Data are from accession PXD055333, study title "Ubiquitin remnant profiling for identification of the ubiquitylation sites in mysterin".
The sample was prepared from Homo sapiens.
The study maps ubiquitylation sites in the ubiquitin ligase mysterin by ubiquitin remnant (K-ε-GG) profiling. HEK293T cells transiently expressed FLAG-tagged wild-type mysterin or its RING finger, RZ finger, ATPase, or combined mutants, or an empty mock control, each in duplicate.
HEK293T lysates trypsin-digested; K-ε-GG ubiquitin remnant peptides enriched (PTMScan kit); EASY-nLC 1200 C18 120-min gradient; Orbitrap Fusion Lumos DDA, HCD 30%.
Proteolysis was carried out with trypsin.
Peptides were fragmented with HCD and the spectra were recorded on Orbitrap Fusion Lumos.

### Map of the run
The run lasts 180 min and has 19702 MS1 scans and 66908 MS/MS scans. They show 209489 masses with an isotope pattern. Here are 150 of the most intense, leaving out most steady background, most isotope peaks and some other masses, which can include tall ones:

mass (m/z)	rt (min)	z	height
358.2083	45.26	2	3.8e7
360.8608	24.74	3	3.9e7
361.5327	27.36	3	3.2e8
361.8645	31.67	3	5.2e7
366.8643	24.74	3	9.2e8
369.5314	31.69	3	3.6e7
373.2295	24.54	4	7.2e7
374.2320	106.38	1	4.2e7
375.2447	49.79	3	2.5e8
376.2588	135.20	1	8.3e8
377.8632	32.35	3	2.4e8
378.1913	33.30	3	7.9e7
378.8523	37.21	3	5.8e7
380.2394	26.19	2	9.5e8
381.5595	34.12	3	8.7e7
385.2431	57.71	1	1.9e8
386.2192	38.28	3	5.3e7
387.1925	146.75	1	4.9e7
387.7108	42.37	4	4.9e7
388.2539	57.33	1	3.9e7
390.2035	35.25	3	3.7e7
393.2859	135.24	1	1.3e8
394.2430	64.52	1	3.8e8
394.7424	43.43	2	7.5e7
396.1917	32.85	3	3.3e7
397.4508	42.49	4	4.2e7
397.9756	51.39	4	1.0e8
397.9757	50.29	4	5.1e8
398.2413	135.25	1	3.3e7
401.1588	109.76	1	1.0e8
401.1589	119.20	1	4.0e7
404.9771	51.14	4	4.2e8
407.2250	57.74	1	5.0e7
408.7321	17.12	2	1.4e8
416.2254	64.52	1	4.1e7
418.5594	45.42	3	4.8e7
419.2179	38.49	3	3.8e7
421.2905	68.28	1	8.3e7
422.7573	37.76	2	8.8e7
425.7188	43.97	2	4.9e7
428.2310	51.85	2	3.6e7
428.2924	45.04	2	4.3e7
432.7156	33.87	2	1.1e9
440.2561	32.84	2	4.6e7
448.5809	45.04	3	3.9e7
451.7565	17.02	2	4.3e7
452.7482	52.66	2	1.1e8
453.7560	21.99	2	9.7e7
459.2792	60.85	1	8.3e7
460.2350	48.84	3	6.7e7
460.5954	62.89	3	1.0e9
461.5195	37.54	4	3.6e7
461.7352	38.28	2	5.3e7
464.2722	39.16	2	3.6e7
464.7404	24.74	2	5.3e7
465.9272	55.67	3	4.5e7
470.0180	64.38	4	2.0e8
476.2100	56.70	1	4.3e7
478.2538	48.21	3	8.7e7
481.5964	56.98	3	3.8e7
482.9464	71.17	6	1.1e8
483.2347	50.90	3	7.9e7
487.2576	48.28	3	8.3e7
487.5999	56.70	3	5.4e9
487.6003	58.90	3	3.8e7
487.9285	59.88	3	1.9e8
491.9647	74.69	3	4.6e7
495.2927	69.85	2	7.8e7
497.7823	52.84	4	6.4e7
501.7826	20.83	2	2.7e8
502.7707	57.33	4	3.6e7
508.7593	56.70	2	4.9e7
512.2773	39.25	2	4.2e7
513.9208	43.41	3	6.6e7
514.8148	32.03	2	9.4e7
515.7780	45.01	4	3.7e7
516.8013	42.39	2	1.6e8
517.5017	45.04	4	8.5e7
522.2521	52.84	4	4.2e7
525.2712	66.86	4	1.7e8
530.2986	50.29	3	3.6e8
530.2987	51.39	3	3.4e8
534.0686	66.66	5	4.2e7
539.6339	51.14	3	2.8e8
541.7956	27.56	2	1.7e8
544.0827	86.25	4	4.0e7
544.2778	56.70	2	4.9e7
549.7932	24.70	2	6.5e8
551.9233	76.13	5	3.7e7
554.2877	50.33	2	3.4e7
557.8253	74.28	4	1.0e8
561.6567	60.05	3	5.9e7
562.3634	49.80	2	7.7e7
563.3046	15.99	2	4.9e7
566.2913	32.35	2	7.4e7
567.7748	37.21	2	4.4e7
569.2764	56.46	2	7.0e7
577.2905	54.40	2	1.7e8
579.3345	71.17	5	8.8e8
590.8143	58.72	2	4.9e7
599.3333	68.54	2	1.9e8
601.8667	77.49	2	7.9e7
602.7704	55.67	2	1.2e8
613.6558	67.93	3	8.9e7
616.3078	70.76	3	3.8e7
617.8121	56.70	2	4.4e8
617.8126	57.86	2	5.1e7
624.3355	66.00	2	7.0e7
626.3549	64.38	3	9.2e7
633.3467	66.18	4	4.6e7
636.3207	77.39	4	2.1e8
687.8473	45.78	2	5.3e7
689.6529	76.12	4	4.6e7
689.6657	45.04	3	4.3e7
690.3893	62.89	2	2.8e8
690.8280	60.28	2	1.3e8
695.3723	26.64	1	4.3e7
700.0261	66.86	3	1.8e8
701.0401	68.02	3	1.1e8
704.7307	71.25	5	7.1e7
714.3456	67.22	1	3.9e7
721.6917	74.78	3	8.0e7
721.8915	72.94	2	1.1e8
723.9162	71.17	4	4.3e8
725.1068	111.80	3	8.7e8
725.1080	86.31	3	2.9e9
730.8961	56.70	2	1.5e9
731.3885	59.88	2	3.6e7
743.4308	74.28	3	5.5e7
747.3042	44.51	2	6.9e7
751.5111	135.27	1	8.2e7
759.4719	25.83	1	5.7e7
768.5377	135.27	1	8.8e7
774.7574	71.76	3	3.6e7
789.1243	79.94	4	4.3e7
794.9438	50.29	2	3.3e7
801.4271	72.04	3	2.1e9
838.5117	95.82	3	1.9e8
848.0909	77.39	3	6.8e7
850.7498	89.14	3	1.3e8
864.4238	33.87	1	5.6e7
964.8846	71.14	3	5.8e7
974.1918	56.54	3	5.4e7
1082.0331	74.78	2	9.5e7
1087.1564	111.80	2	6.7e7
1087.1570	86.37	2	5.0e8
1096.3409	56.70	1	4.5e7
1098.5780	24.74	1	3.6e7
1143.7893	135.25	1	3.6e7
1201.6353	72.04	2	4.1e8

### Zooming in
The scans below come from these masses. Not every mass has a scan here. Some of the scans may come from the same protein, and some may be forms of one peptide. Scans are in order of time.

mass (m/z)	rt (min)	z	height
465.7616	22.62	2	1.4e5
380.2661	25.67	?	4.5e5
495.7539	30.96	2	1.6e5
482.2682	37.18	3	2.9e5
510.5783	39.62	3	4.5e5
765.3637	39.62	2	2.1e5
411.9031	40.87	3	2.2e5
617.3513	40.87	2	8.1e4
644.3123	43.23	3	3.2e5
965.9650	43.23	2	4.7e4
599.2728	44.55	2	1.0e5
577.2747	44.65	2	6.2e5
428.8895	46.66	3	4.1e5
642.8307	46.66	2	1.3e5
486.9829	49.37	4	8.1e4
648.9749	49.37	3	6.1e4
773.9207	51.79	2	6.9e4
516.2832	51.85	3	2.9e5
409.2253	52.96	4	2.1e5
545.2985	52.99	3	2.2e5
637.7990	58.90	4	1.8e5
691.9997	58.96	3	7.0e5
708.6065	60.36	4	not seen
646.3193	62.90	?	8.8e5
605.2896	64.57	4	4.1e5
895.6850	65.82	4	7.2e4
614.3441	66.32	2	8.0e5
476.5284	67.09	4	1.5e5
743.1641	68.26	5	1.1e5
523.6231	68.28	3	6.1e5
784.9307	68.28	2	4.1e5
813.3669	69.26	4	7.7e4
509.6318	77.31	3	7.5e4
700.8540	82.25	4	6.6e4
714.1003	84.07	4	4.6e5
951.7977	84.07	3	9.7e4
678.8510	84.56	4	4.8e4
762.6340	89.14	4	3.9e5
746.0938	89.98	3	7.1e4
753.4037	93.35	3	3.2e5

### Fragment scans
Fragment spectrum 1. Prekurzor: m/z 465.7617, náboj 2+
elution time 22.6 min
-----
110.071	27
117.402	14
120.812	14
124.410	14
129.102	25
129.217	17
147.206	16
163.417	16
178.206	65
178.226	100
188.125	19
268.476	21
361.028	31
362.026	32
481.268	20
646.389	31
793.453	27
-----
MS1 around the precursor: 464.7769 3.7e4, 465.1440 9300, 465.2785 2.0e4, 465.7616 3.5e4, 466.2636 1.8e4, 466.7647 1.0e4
Ranked matches:
  HFLGSK(+114.04)K [0.65]
  HFLGSKK(+114.04) [0.05]
Peak labels for the first candidate:
* 110.071 = H immonium
* 129.102 = y1-18
* 646.389 = y5
* 793.453 = y6

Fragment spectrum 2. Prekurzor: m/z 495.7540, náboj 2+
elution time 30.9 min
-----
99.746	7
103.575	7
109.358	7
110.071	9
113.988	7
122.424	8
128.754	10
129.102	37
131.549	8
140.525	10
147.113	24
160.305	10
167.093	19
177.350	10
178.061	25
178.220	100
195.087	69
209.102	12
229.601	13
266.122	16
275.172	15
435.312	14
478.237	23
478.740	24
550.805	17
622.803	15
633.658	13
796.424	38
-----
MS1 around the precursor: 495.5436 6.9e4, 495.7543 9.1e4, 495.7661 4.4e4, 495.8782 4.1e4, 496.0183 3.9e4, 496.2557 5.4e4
Ranked matches:
  GHAYSVTGAK [0.90]
Peak labels:
* 110.071 = H immonium
* 129.102 = y1-18
* 147.113 = y1
* 167.093 = a2
* 195.087 = b2
* 266.122 = b3
* 275.172 = y3
* 796.424 = y8

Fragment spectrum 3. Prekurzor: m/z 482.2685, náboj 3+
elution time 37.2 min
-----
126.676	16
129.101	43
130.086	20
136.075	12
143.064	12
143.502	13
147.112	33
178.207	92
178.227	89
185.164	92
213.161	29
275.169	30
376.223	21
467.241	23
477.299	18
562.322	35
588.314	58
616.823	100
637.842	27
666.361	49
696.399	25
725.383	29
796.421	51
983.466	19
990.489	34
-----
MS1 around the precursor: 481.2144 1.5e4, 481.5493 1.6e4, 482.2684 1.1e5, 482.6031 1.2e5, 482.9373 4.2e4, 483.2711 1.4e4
Compared with scan 2, the neutral mass is about 454.29 Da heavier. Recurring here: that scan's y1, y3 and y8.
Ranked matches:
  LVK(+114.04)GHAYSVTGAK [0.99]
Peak labels:
* 129.101 = y1-18
* 130.086 = y1-17
* 136.075 = Y immonium
* 147.112 = y1
* 185.164 = a2
* 213.161 = b2
* 275.169 = y3
* 376.223 = y4
* 467.241 = y9^2
* 562.322 = y6
* 616.823 = y11^2
* 666.361 = y12^2
* 725.383 = y7
* 796.421 = y8
* 990.489 = y10

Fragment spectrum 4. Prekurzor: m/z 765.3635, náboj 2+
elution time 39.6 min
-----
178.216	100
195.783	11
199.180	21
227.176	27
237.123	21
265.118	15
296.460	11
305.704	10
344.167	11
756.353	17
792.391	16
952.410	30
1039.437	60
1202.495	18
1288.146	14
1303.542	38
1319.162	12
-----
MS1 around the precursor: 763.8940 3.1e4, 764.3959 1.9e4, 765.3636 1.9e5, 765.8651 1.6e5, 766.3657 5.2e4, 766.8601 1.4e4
Ranked matches:
  ILTYSC(+57.02)C(+57.02)SQK(+114.04)R [0.99]
Peak labels:
* 199.180 = a2
* 227.176 = b2
* 237.123 = TY-28 internal
* 265.118 = TY internal
* 756.353 = prec-18^2
* 792.391 = y5
* 952.410 = y6
* 1039.437 = y7
* 1202.495 = y8
* 1303.542 = y9

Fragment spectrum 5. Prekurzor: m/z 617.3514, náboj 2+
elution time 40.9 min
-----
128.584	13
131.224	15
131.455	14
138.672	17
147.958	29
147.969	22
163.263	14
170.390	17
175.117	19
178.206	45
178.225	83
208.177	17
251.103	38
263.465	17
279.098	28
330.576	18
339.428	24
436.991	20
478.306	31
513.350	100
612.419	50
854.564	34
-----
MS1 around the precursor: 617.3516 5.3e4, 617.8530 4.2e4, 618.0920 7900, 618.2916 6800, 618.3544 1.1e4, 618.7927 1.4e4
Ranked matches:
  DYTK(+114.04)VPIKR [0.99]
Peak labels:
* 175.117 = y1
* 251.103 = a2
* 279.098 = b2
* 478.306 = y7^2
* 513.350 = y4
* 612.419 = y5
* 854.564 = y6

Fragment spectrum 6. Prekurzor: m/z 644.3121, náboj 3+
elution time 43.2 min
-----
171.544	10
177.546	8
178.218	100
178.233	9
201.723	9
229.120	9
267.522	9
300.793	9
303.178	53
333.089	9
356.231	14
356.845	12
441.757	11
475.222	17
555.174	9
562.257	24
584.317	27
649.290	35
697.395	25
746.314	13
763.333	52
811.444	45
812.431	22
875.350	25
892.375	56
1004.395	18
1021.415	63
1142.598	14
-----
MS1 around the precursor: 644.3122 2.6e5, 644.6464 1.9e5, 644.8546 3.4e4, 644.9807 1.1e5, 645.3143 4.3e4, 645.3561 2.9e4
Ranked matches:
  K(+114.04)INNLNVEENSSGDQR [0.99]
Peak labels:
* 229.120 = VE internal
* 303.178 = y2
* 356.231 = b2
* 475.222 = y4
* 562.257 = y5
* 584.317 = b4
* 649.290 = y6
* 697.395 = b5
* 746.314 = y7-17
* 763.333 = y7
* 811.444 = b6
* 875.350 = y8-17
* 892.375 = y8
* 1004.395 = y9-17
* 1021.415 = y9

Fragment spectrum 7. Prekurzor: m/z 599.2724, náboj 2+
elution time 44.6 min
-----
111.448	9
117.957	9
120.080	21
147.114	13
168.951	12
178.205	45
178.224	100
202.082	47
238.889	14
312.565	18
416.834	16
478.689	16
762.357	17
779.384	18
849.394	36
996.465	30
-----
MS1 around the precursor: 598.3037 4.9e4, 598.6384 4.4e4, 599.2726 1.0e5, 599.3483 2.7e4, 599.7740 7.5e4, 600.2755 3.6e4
Ranked matches:
  SNFSNSADDIK [0.90]
Peak labels:
* 120.080 = F immonium
* 147.114 = y1
* 202.082 = b2
* 762.357 = y7
* 849.394 = y8
* 996.465 = y9

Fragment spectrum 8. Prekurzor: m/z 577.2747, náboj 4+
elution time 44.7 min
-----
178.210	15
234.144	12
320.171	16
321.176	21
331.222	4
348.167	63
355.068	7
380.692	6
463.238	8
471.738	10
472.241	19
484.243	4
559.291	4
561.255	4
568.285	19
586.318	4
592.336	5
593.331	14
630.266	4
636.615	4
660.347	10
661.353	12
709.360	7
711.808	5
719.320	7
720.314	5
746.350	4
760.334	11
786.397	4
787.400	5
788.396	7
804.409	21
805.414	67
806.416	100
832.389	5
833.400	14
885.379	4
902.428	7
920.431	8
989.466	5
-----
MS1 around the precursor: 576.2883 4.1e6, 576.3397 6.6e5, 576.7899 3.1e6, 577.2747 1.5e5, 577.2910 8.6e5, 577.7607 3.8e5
Ranked matches: not identified

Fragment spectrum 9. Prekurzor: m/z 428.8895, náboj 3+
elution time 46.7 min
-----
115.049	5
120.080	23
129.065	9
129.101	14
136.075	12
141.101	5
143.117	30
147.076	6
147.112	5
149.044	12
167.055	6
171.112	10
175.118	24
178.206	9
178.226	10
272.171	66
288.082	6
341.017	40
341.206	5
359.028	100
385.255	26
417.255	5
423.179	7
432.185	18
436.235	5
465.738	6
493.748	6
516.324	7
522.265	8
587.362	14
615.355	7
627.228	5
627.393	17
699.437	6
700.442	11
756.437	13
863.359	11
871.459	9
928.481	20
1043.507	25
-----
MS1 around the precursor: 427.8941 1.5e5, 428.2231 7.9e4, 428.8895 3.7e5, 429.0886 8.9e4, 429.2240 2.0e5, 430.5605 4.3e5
Ranked matches:
  AGLDGDEK(+114.04)LPR [0.99]
Peak labels:
* 129.065 = b2
* 175.118 = y1
* 272.171 = y2
* 288.082 = DGD internal
* 385.255 = y3
* 436.235 = y6^2
* 627.393 = y4
* 756.437 = y5
* 871.459 = y6
* 928.481 = y7
* 1043.507 = y8

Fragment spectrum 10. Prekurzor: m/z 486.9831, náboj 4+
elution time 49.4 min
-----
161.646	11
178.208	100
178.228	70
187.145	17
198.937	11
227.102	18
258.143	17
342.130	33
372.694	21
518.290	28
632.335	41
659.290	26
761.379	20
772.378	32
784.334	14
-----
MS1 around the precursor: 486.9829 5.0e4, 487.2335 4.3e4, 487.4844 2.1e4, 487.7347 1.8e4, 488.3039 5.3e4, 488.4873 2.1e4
Ranked matches:
  LTWHAYPEDAENK(+114.04)EK [0.90]
Peak labels:
* 187.145 = a2
* 258.143 = y2-18
* 342.130 = PED internal
* 518.290 = y3
* 632.335 = y4
* 761.379 = y5
* 772.378 = b6

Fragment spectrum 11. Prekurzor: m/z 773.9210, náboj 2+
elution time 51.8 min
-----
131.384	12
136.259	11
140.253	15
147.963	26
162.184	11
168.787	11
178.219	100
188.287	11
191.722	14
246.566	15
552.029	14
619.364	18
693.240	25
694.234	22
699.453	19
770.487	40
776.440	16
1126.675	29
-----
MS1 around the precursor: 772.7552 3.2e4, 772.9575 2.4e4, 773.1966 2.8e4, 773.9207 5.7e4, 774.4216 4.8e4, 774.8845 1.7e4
Ranked matches:
  YEQNK(+114.04)ANALLIR [0.90]
Peak labels:
* 619.364 = y10-17^2
* 699.453 = y6
* 770.487 = y7
* 1126.675 = y9

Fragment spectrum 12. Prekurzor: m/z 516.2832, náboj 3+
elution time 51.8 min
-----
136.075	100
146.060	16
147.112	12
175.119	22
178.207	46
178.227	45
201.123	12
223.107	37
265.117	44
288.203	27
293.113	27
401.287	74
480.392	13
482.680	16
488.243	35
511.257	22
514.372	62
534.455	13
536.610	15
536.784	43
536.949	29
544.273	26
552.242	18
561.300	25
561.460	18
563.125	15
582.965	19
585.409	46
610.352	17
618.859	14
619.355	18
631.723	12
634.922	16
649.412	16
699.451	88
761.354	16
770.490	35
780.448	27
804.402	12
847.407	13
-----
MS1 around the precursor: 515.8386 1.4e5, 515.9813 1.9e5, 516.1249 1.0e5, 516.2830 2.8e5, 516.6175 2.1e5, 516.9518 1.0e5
Ranked matches:
  YEQNK(+114.04)ANALLIR [0.99]
Peak labels:
* 136.075 = Y immonium
* 175.119 = y1
* 265.117 = a2
* 288.203 = y2
* 293.113 = b2
* 401.287 = y3
* 514.372 = y4
* 585.409 = y5
* 619.355 = y10-17^2
* 699.451 = y6
* 770.490 = y7

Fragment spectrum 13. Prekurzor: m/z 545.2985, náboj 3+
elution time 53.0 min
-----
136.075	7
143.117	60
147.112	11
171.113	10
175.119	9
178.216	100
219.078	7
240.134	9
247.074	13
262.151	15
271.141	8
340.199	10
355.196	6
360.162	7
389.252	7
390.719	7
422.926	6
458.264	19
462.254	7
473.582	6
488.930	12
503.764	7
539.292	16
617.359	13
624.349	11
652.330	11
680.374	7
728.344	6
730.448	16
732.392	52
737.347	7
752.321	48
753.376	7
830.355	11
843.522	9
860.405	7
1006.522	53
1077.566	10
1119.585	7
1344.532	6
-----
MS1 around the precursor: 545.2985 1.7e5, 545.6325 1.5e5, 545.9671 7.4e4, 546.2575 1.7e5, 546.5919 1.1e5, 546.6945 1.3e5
Ranked matches:
  GLSEKLPEKW(+3.99)ESVK [0.90]
Peak labels:
* 143.117 = a2
* 147.112 = y1
* 171.113 = b2
* 240.134 = b3-18
* 355.196 = PEK internal
* 390.719 = y6^2
* 458.264 = LSEK internal
* 462.254 = y4
* 503.764 = y8^2
* 539.292 = prec-18^3
* 624.349 = y10^2
* 652.330 = y5
* 680.374 = y11-17^2
* 732.392 = y12^2
* 1006.522 = y8
* 1119.585 = y9

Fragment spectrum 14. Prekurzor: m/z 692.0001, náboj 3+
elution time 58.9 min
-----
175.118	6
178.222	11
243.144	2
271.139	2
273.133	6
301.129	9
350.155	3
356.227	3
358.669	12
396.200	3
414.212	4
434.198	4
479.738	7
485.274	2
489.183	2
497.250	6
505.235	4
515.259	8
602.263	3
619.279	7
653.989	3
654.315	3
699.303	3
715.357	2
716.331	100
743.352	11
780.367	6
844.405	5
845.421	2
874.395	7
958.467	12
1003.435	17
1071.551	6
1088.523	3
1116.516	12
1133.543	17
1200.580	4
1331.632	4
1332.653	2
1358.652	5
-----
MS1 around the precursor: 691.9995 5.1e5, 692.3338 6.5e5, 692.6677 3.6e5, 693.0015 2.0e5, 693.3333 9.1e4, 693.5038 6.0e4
Ranked matches:
  HYITPMMELK(+114.04)PNAGSDR [0.99]
Peak labels:
* 175.118 = y1
* 273.133 = a2
* 301.129 = b2
* 350.155 = y7-17^2
* 356.227 = LK(+114.04) internal
* 358.669 = y7^2
* 396.200 = b3-18
* 414.212 = b3
* 434.198 = y4
* 479.738 = y8^2
* 485.274 = ELK(+114.04) internal
* 489.183 = PMME internal
* 497.250 = b4-18
* 505.235 = y5
* 515.259 = b4
* 602.263 = PMMEL internal
* 619.279 = y6
* 699.303 = y7-17
* 715.357 = a6
* 716.331 = y7
* 743.352 = b6
* 780.367 = y13^2
* 844.405 = PMMELK(+114.04) internal
* 874.395 = b7
* 958.467 = y8
* 1003.435 = b8
* 1071.551 = y9
* 1088.523 = a9
* 1116.516 = b9
* 1331.632 = y11
* 1358.652 = b10

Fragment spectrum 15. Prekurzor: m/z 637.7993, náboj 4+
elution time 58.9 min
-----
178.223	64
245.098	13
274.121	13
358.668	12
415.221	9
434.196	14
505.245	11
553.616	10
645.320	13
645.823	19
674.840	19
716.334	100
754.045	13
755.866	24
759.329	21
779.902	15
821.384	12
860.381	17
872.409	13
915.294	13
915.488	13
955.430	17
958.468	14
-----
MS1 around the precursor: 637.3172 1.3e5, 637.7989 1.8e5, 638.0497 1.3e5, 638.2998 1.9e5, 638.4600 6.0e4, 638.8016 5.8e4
Ranked matches:
  IC(+57.02)ANHYITPMM(+15.99)ELK(+114.04)PNAGSDR [0.45]
  IC(+57.02)ANHYITPM(+15.99)MELK(+114.04)PNAGSDR [0.45]
Peak labels for the first candidate:
* 274.121 = b2
* 358.668 = y7^2
* 434.196 = y4
* 505.245 = y5
* 716.334 = y7
* 759.329 = b6
* 872.409 = b7
* 955.430 = b8-18
* 958.468 = y8

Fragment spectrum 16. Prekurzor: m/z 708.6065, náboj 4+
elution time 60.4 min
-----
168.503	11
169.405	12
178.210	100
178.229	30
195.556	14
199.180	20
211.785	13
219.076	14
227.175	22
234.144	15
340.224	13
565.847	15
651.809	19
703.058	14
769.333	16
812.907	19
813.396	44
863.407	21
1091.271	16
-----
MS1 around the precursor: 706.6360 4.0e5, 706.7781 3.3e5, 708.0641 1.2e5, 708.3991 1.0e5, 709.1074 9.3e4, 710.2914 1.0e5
Ranked matches:
  ILYQSMQK(+114.04)TPSEALWKPTHEDSK [0.55]
Peak labels:
* 199.180 = a2
* 227.175 = b2
* 234.144 = y2
* 812.907 = y14^2

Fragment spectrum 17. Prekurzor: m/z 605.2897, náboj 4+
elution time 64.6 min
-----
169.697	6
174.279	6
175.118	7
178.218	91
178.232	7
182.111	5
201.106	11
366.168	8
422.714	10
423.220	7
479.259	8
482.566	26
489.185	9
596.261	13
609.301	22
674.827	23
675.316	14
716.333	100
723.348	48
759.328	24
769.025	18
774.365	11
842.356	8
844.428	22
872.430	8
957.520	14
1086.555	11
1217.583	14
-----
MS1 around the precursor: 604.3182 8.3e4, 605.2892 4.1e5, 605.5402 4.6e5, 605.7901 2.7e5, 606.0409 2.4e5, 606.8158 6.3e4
Ranked matches:
  IC(+57.02)ANHYITPMMELKPNAGSDR [0.99]
Peak labels:
* 175.118 = y1
* 422.714 = y8^2
* 479.259 = y9^2
* 482.566 = y13^3
* 489.185 = PMME internal
* 596.261 = b5
* 609.301 = y11^2
* 674.827 = y12^2
* 716.333 = y7
* 723.348 = y13^2
* 759.328 = b6
* 769.025 = y20^3
* 844.428 = y8
* 957.520 = y9
* 1086.555 = y10
* 1217.583 = y11

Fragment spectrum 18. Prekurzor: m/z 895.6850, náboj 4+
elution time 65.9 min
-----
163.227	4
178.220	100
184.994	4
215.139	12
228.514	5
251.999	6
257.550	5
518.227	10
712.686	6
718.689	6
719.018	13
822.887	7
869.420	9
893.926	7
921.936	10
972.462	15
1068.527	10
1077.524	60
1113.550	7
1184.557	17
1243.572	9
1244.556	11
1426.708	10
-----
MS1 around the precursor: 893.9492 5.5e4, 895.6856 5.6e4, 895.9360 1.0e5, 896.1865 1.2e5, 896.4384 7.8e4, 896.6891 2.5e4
Ranked matches:
  ELPGAK(+114.04)ANDDSTIPLTGAAGETLGTSEGTSAGSHPR [0.60]
Peak labels:
* 215.139 = a2
* 718.689 = y23^3
* 719.018 = y23^3 isotope
* 869.420 = y9
* 921.936 = y20^2
* 972.462 = y21^2
* 1068.527 = y23-18^2
* 1077.524 = y23^2
* 1243.572 = y13

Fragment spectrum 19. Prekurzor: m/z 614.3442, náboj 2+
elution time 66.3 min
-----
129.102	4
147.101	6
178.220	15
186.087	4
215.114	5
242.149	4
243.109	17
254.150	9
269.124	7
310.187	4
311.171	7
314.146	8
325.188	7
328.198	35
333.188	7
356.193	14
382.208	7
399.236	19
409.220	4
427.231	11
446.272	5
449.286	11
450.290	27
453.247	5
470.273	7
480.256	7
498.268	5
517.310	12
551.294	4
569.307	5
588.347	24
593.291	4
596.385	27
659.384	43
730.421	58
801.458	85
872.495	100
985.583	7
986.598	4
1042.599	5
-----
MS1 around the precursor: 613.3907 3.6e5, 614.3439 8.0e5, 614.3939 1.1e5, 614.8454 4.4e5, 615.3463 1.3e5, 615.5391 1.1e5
Ranked matches:
  NAQLLEEVRR [0.80]
Peak labels:
* 186.087 = b2
* 314.146 = b3
* 399.236 = a4
* 409.220 = b4-18
* 427.231 = b4
* 801.458 = y6
* 1042.599 = y8

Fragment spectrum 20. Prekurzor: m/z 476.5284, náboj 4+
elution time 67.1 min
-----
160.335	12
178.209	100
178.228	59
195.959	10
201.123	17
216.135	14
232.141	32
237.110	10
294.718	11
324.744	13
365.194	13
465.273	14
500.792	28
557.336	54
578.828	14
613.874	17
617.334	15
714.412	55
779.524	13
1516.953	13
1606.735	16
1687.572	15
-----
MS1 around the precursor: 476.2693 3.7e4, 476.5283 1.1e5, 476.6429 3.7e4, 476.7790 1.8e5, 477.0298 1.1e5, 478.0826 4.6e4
Ranked matches:
  GIETYLIIASKPEVK(+114.04)K [0.65]
  GIETYLIIASKPEVKK(+114.04) [0.25]
Peak labels for the first candidate:
* 465.273 = y7^2
* 500.792 = y8^2
* 557.336 = y9^2
* 613.874 = y10^2
* 714.412 = y5

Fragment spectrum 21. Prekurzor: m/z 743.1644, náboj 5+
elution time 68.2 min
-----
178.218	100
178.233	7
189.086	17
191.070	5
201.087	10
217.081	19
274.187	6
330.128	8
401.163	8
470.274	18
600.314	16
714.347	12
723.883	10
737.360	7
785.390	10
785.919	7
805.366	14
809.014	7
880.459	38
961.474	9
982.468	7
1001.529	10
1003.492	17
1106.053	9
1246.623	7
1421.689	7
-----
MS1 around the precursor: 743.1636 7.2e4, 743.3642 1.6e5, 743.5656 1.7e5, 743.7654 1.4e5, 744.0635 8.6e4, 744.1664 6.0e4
Ranked matches:
  SEAEEAITSFN(+0.98)GHK(+114.04)PPGSSEPITVKFAANPNQNK [0.55]
Peak labels:
* 189.086 = a2
* 217.081 = b2
* 330.128 = EAE internal
* 401.163 = AEEA internal
* 600.314 = y5
* 714.347 = y6
* 785.390 = y7
* 1003.492 = y9

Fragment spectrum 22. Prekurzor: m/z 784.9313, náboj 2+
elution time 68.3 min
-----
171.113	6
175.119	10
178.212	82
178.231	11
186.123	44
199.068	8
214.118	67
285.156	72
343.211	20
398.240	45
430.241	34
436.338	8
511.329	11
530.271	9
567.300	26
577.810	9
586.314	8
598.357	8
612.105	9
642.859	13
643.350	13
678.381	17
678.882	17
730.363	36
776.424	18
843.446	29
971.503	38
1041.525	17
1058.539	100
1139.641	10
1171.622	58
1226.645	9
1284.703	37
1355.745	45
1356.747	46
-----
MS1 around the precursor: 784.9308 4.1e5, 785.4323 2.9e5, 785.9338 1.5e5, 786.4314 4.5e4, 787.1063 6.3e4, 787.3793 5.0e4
Ranked matches:
  NVALLSQLYHSPAR [0.99]
Peak labels:
* 171.113 = VA internal
* 175.119 = y1
* 186.123 = a2
* 214.118 = b2
* 285.156 = b3
* 343.211 = y3
* 398.240 = b4
* 430.241 = y4
* 511.329 = b5
* 567.300 = y5
* 586.314 = y10^2
* 598.357 = b6
* 642.859 = y11^2
* 678.381 = y12^2
* 678.882 = y12^2 isotope
* 730.363 = y6
* 776.424 = prec-17^2
* 843.446 = y7
* 971.503 = y8
* 1058.539 = y9
* 1171.622 = y10
* 1226.645 = b11
* 1284.703 = y11
* 1355.745 = y12
* 1356.747 = y12 isotope

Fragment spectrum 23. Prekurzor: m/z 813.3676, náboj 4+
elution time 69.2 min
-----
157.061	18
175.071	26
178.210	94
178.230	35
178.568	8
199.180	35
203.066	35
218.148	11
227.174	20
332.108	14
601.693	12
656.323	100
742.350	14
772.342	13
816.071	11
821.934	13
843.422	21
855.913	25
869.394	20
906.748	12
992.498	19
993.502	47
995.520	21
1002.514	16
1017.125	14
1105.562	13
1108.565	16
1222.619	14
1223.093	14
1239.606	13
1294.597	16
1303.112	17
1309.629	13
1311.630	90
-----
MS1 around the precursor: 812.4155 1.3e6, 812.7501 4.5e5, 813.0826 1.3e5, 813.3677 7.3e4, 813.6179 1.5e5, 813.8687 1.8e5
Ranked matches:
  SDSEDIC(+57.02)LFTKDEPNSTPEK(+114.04)TEQFYR [0.60]
Peak labels:
* 175.071 = a2
* 203.066 = b2
* 332.108 = DSE internal
* 656.323 = y9^2
* 742.350 = y5
* 855.913 = y13^2
* 1294.597 = y9-17
* 1311.630 = y9

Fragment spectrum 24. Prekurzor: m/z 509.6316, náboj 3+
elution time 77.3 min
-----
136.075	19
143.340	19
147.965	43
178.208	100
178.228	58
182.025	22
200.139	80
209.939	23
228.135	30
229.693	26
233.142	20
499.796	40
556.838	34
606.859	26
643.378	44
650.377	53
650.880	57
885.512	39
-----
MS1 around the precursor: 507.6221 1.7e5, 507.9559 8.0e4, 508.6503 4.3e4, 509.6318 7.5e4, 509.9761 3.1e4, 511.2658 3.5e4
Ranked matches:
  NLSTILK(+114.04)AIHFR [0.90]
Peak labels:
* 200.139 = a2
* 228.135 = b2
* 499.796 = y7^2
* 606.859 = y9^2
* 643.378 = y5
* 650.377 = y10^2
* 650.880 = y10^2 isotope
* 885.512 = y6

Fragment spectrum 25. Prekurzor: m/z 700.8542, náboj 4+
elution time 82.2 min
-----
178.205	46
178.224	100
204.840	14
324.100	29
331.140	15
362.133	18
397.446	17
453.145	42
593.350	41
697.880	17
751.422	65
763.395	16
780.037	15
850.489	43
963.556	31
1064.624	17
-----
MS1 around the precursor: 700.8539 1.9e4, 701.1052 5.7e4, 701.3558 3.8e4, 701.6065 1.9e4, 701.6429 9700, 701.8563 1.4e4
Ranked matches:
  YC(+57.02)ELPVEC(+57.02)K(+114.04)IC(+57.02)GLTLVSAPHLAR [0.90]
Peak labels:
* 324.100 = b2
* 453.145 = b3
* 593.350 = y5
* 697.880 = y13^2
* 751.422 = y7
* 850.489 = y8
* 1064.624 = y10

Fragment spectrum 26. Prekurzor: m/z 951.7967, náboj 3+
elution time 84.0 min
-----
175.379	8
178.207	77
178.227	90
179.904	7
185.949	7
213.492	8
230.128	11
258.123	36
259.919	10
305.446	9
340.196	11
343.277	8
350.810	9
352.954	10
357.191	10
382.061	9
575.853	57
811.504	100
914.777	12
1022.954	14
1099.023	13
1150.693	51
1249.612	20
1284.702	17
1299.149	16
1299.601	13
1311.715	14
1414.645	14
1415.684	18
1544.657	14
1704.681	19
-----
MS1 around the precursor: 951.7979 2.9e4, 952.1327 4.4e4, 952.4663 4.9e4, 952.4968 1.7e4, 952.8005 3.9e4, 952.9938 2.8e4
Ranked matches:
  AWVWNTHADFADEC(+57.02)PK(+114.04)PELLAIR [0.90]
Peak labels:
* 230.128 = a2
* 258.123 = b2
* 340.196 = PK(+114.04) internal
* 357.191 = b3
* 575.853 = y9^2
* 811.504 = y7
* 1099.023 = y18^2
* 1150.693 = y9
* 1299.601 = b11

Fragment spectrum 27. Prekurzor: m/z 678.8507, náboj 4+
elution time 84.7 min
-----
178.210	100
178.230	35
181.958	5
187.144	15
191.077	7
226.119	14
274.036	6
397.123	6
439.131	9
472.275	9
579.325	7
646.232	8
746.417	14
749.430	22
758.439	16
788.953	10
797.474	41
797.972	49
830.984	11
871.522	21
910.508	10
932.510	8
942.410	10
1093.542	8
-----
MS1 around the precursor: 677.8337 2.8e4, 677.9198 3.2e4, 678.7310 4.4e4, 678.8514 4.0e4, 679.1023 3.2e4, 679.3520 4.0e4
Ranked matches:
  C(+57.02)DYLEEK(+114.04)GIETYLIIASKPEVK [0.60]
Peak labels:
* 439.131 = b3
* 472.275 = y4
* 758.439 = y7
* 830.984 = y15^2
* 871.522 = y8

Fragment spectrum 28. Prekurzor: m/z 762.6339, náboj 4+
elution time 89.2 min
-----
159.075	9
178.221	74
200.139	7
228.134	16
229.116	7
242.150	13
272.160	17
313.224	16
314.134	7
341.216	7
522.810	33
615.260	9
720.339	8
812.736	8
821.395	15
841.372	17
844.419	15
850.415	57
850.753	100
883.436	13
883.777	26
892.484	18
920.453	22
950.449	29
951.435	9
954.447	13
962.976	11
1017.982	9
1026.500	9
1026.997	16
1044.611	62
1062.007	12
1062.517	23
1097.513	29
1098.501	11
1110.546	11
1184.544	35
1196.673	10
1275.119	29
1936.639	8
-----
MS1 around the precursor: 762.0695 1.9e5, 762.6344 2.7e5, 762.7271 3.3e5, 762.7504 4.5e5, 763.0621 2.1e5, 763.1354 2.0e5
Ranked matches:
  SAIQVPTDLAQK(+114.04)FADTHSMPLFETSAK [0.90]
Peak labels:
* 159.075 = b2
* 200.139 = y2-18
* 272.160 = b3
* 314.134 = PTD internal
* 341.216 = IQV internal
* 850.415 = y22^3
* 850.753 = y22^3 isotope
* 883.436 = y23^3
* 883.777 = y23^3 isotope
* 892.484 = y8
* 1017.982 = y17-17^2
* 1026.500 = y17^2
* 1026.997 = y17^2 isotope
* 1062.007 = y18^2
* 1062.517 = y18^2 isotope
* 1110.546 = y10
* 1275.119 = y22^2

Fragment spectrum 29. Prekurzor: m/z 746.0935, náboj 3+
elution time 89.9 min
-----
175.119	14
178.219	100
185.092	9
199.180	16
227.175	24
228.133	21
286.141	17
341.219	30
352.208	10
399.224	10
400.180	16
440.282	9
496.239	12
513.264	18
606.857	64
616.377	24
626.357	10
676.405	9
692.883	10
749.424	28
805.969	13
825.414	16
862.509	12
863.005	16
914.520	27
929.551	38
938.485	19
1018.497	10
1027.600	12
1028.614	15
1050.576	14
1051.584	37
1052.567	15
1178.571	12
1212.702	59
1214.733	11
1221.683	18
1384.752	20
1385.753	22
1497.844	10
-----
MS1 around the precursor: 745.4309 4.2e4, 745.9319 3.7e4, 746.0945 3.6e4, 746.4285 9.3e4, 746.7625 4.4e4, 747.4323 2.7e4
Ranked matches:
  GDINILLIGDPSVAK(+114.04)SQLLR [0.99]
Peak labels:
* 175.119 = y1
* 185.092 = PS internal
* 199.180 = IL-28 internal
* 227.175 = IL internal
* 228.133 = IN internal
* 286.141 = b3
* 341.219 = INI internal
* 399.224 = LIGD internal
* 400.180 = b4
* 496.239 = b5-17
* 513.264 = b5
* 606.857 = y10^2
* 616.377 = y5
* 626.357 = b6
* 692.883 = y12^2
* 749.424 = y13^2
* 805.969 = y14^2
* 862.509 = y15^2
* 863.005 = y15^2 isotope
* 929.551 = y7
* 1028.614 = y8
* 1212.702 = y10
* 1384.752 = y12
* 1385.753 = y12 isotope
* 1497.844 = y13

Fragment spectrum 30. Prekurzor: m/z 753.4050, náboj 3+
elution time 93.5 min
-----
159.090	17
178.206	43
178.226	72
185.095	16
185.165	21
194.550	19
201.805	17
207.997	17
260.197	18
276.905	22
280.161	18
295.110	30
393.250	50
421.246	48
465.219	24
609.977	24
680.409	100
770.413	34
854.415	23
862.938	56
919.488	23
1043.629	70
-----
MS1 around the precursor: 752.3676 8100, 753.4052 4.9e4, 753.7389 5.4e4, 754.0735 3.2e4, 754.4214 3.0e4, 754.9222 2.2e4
Ranked matches:
  (-17.03)-QPVILWK(+114.04)EMDQLPVHSIK [0.60]
Peak labels:
* 159.090 = W immonium
* 260.197 = y2
* 280.161 = a3
* 393.250 = a4
* 421.246 = b4
* 680.409 = y6
* 862.938 = y13^2
* 919.488 = y14^2

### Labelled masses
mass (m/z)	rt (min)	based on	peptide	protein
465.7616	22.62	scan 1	HFLGSK(+114.04)K (uncertain)	ADCY3, if the peptide is right
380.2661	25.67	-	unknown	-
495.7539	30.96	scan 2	GHAYSVTGAK	CAPN1
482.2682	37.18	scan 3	LVK(+114.04)GHAYSVTGAK	CAPN1
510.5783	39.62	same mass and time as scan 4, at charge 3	ILTYSC(+57.02)C(+57.02)SQK(+114.04)R	SLC15A4
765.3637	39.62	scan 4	ILTYSC(+57.02)C(+57.02)SQK(+114.04)R	SLC15A4
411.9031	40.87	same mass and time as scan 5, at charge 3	DYTK(+114.04)VPIKR	MAGED1
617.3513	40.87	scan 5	DYTK(+114.04)VPIKR	MAGED1
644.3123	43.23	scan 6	K(+114.04)INNLNVEENSSGDQR	MAGED1
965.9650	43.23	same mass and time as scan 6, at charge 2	K(+114.04)INNLNVEENSSGDQR	MAGED1
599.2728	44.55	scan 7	SNFSNSADDIK	CBX5
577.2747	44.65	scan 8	unknown	-
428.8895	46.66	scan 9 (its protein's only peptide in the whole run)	AGLDGDEK(+114.04)LPR	KLRG2 (rests on one peptide)
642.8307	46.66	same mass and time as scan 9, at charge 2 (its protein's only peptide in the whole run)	AGLDGDEK(+114.04)LPR	KLRG2 (rests on one peptide)
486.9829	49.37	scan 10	LTWHAYPEDAENK(+114.04)EK	CBX5
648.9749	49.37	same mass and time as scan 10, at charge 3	LTWHAYPEDAENK(+114.04)EK	CBX5
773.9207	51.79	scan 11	YEQNK(+114.04)ANALLIR	GNA11
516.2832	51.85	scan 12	YEQNK(+114.04)ANALLIR	GNA11
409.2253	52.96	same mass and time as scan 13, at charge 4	GLSEKLPEKW(+3.99)ESVK	RSL1D1
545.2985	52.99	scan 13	GLSEKLPEKW(+3.99)ESVK	RSL1D1
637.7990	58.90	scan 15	IC(+57.02)ANHYITPMM(+15.99)ELK(+114.04)PNAGSDR (site uncertain)	RANBP1
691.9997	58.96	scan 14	HYITPMMELK(+114.04)PNAGSDR	RANBP1
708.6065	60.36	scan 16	ILYQSMQK(+114.04)TPSEALWKPTHEDSK (uncertain)	GTF3C4, if the peptide is right
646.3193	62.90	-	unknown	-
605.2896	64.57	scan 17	IC(+57.02)ANHYITPMMELKPNAGSDR	RANBP1
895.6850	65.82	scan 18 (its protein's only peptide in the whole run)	ELPGAK(+114.04)ANDDSTIPLTGAAGETLGTSEGTSAGSHPR (uncertain)	SLC20A2, if the peptide is right (rests on one peptide)
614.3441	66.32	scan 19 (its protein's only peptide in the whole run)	NAQLLEEVRR (uncertain)	ERC2, if the peptide is right (rests on one peptide)
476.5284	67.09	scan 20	GIETYLIIASKPEVK(+114.04)K (site uncertain)	ADCY3
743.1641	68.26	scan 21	SEAEEAITSFN(+0.98)GHK(+114.04)PPGSSEPITVKFAANPNQNK (uncertain)	ELAVL1, if the peptide is right
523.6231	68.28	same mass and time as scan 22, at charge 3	NVALLSQLYHSPAR	ELAVL1
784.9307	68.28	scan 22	NVALLSQLYHSPAR	ELAVL1
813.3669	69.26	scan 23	SDSEDIC(+57.02)LFTKDEPNSTPEK(+114.04)TEQFYR (uncertain)	RSL1D1, if the peptide is right
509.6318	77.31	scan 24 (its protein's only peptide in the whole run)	NLSTILK(+114.04)AIHFR	RAD1 (rests on one peptide)
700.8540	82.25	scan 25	YC(+57.02)ELPVEC(+57.02)K(+114.04)IC(+57.02)GLTLVSAPHLAR	GTF2H2C (or a close relative)
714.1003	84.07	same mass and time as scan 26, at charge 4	AWVWNTHADFADEC(+57.02)PK(+114.04)PELLAIR	RANBP1
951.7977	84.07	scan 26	AWVWNTHADFADEC(+57.02)PK(+114.04)PELLAIR	RANBP1
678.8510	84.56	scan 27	C(+57.02)DYLEEK(+114.04)GIETYLIIASKPEVK (uncertain)	ADCY3, if the peptide is right
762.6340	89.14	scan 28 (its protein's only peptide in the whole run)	SAIQVPTDLAQK(+114.04)FADTHSMPLFETSAK	RAB33B (rests on one peptide)
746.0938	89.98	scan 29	GDINILLIGDPSVAK(+114.04)SQLLR	MCM3
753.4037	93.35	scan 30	(-17.03)-QPVILWK(+114.04)EMDQLPVHSIK (uncertain)	GTF3C4, if the peptide is right

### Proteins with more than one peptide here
- Scans 2 and 3: 2 peptides of Calpain-1 catalytic subunit (CAPN1, P07384). These scans cover residues 268-280 of its 714 residues.
- Scans 5 and 6: 2 peptides of Melanoma-associated antigen D1 (MAGED1, Q9Y5V3). These scans cover residues 251-266 and 486-494 of its 778 residues.
- Scans 7 and 10: 2 peptides of Chromobox protein homolog 5 (CBX5, P45973). These scans cover residues 92-102 and 172-186 of its 191 residues.
- Scans 14, 15, 17 and 26: 3 peptides of Ran-specific GTPase-activating protein (RANBP1, P43487). These scans cover residues 98-141 of its 201 residues.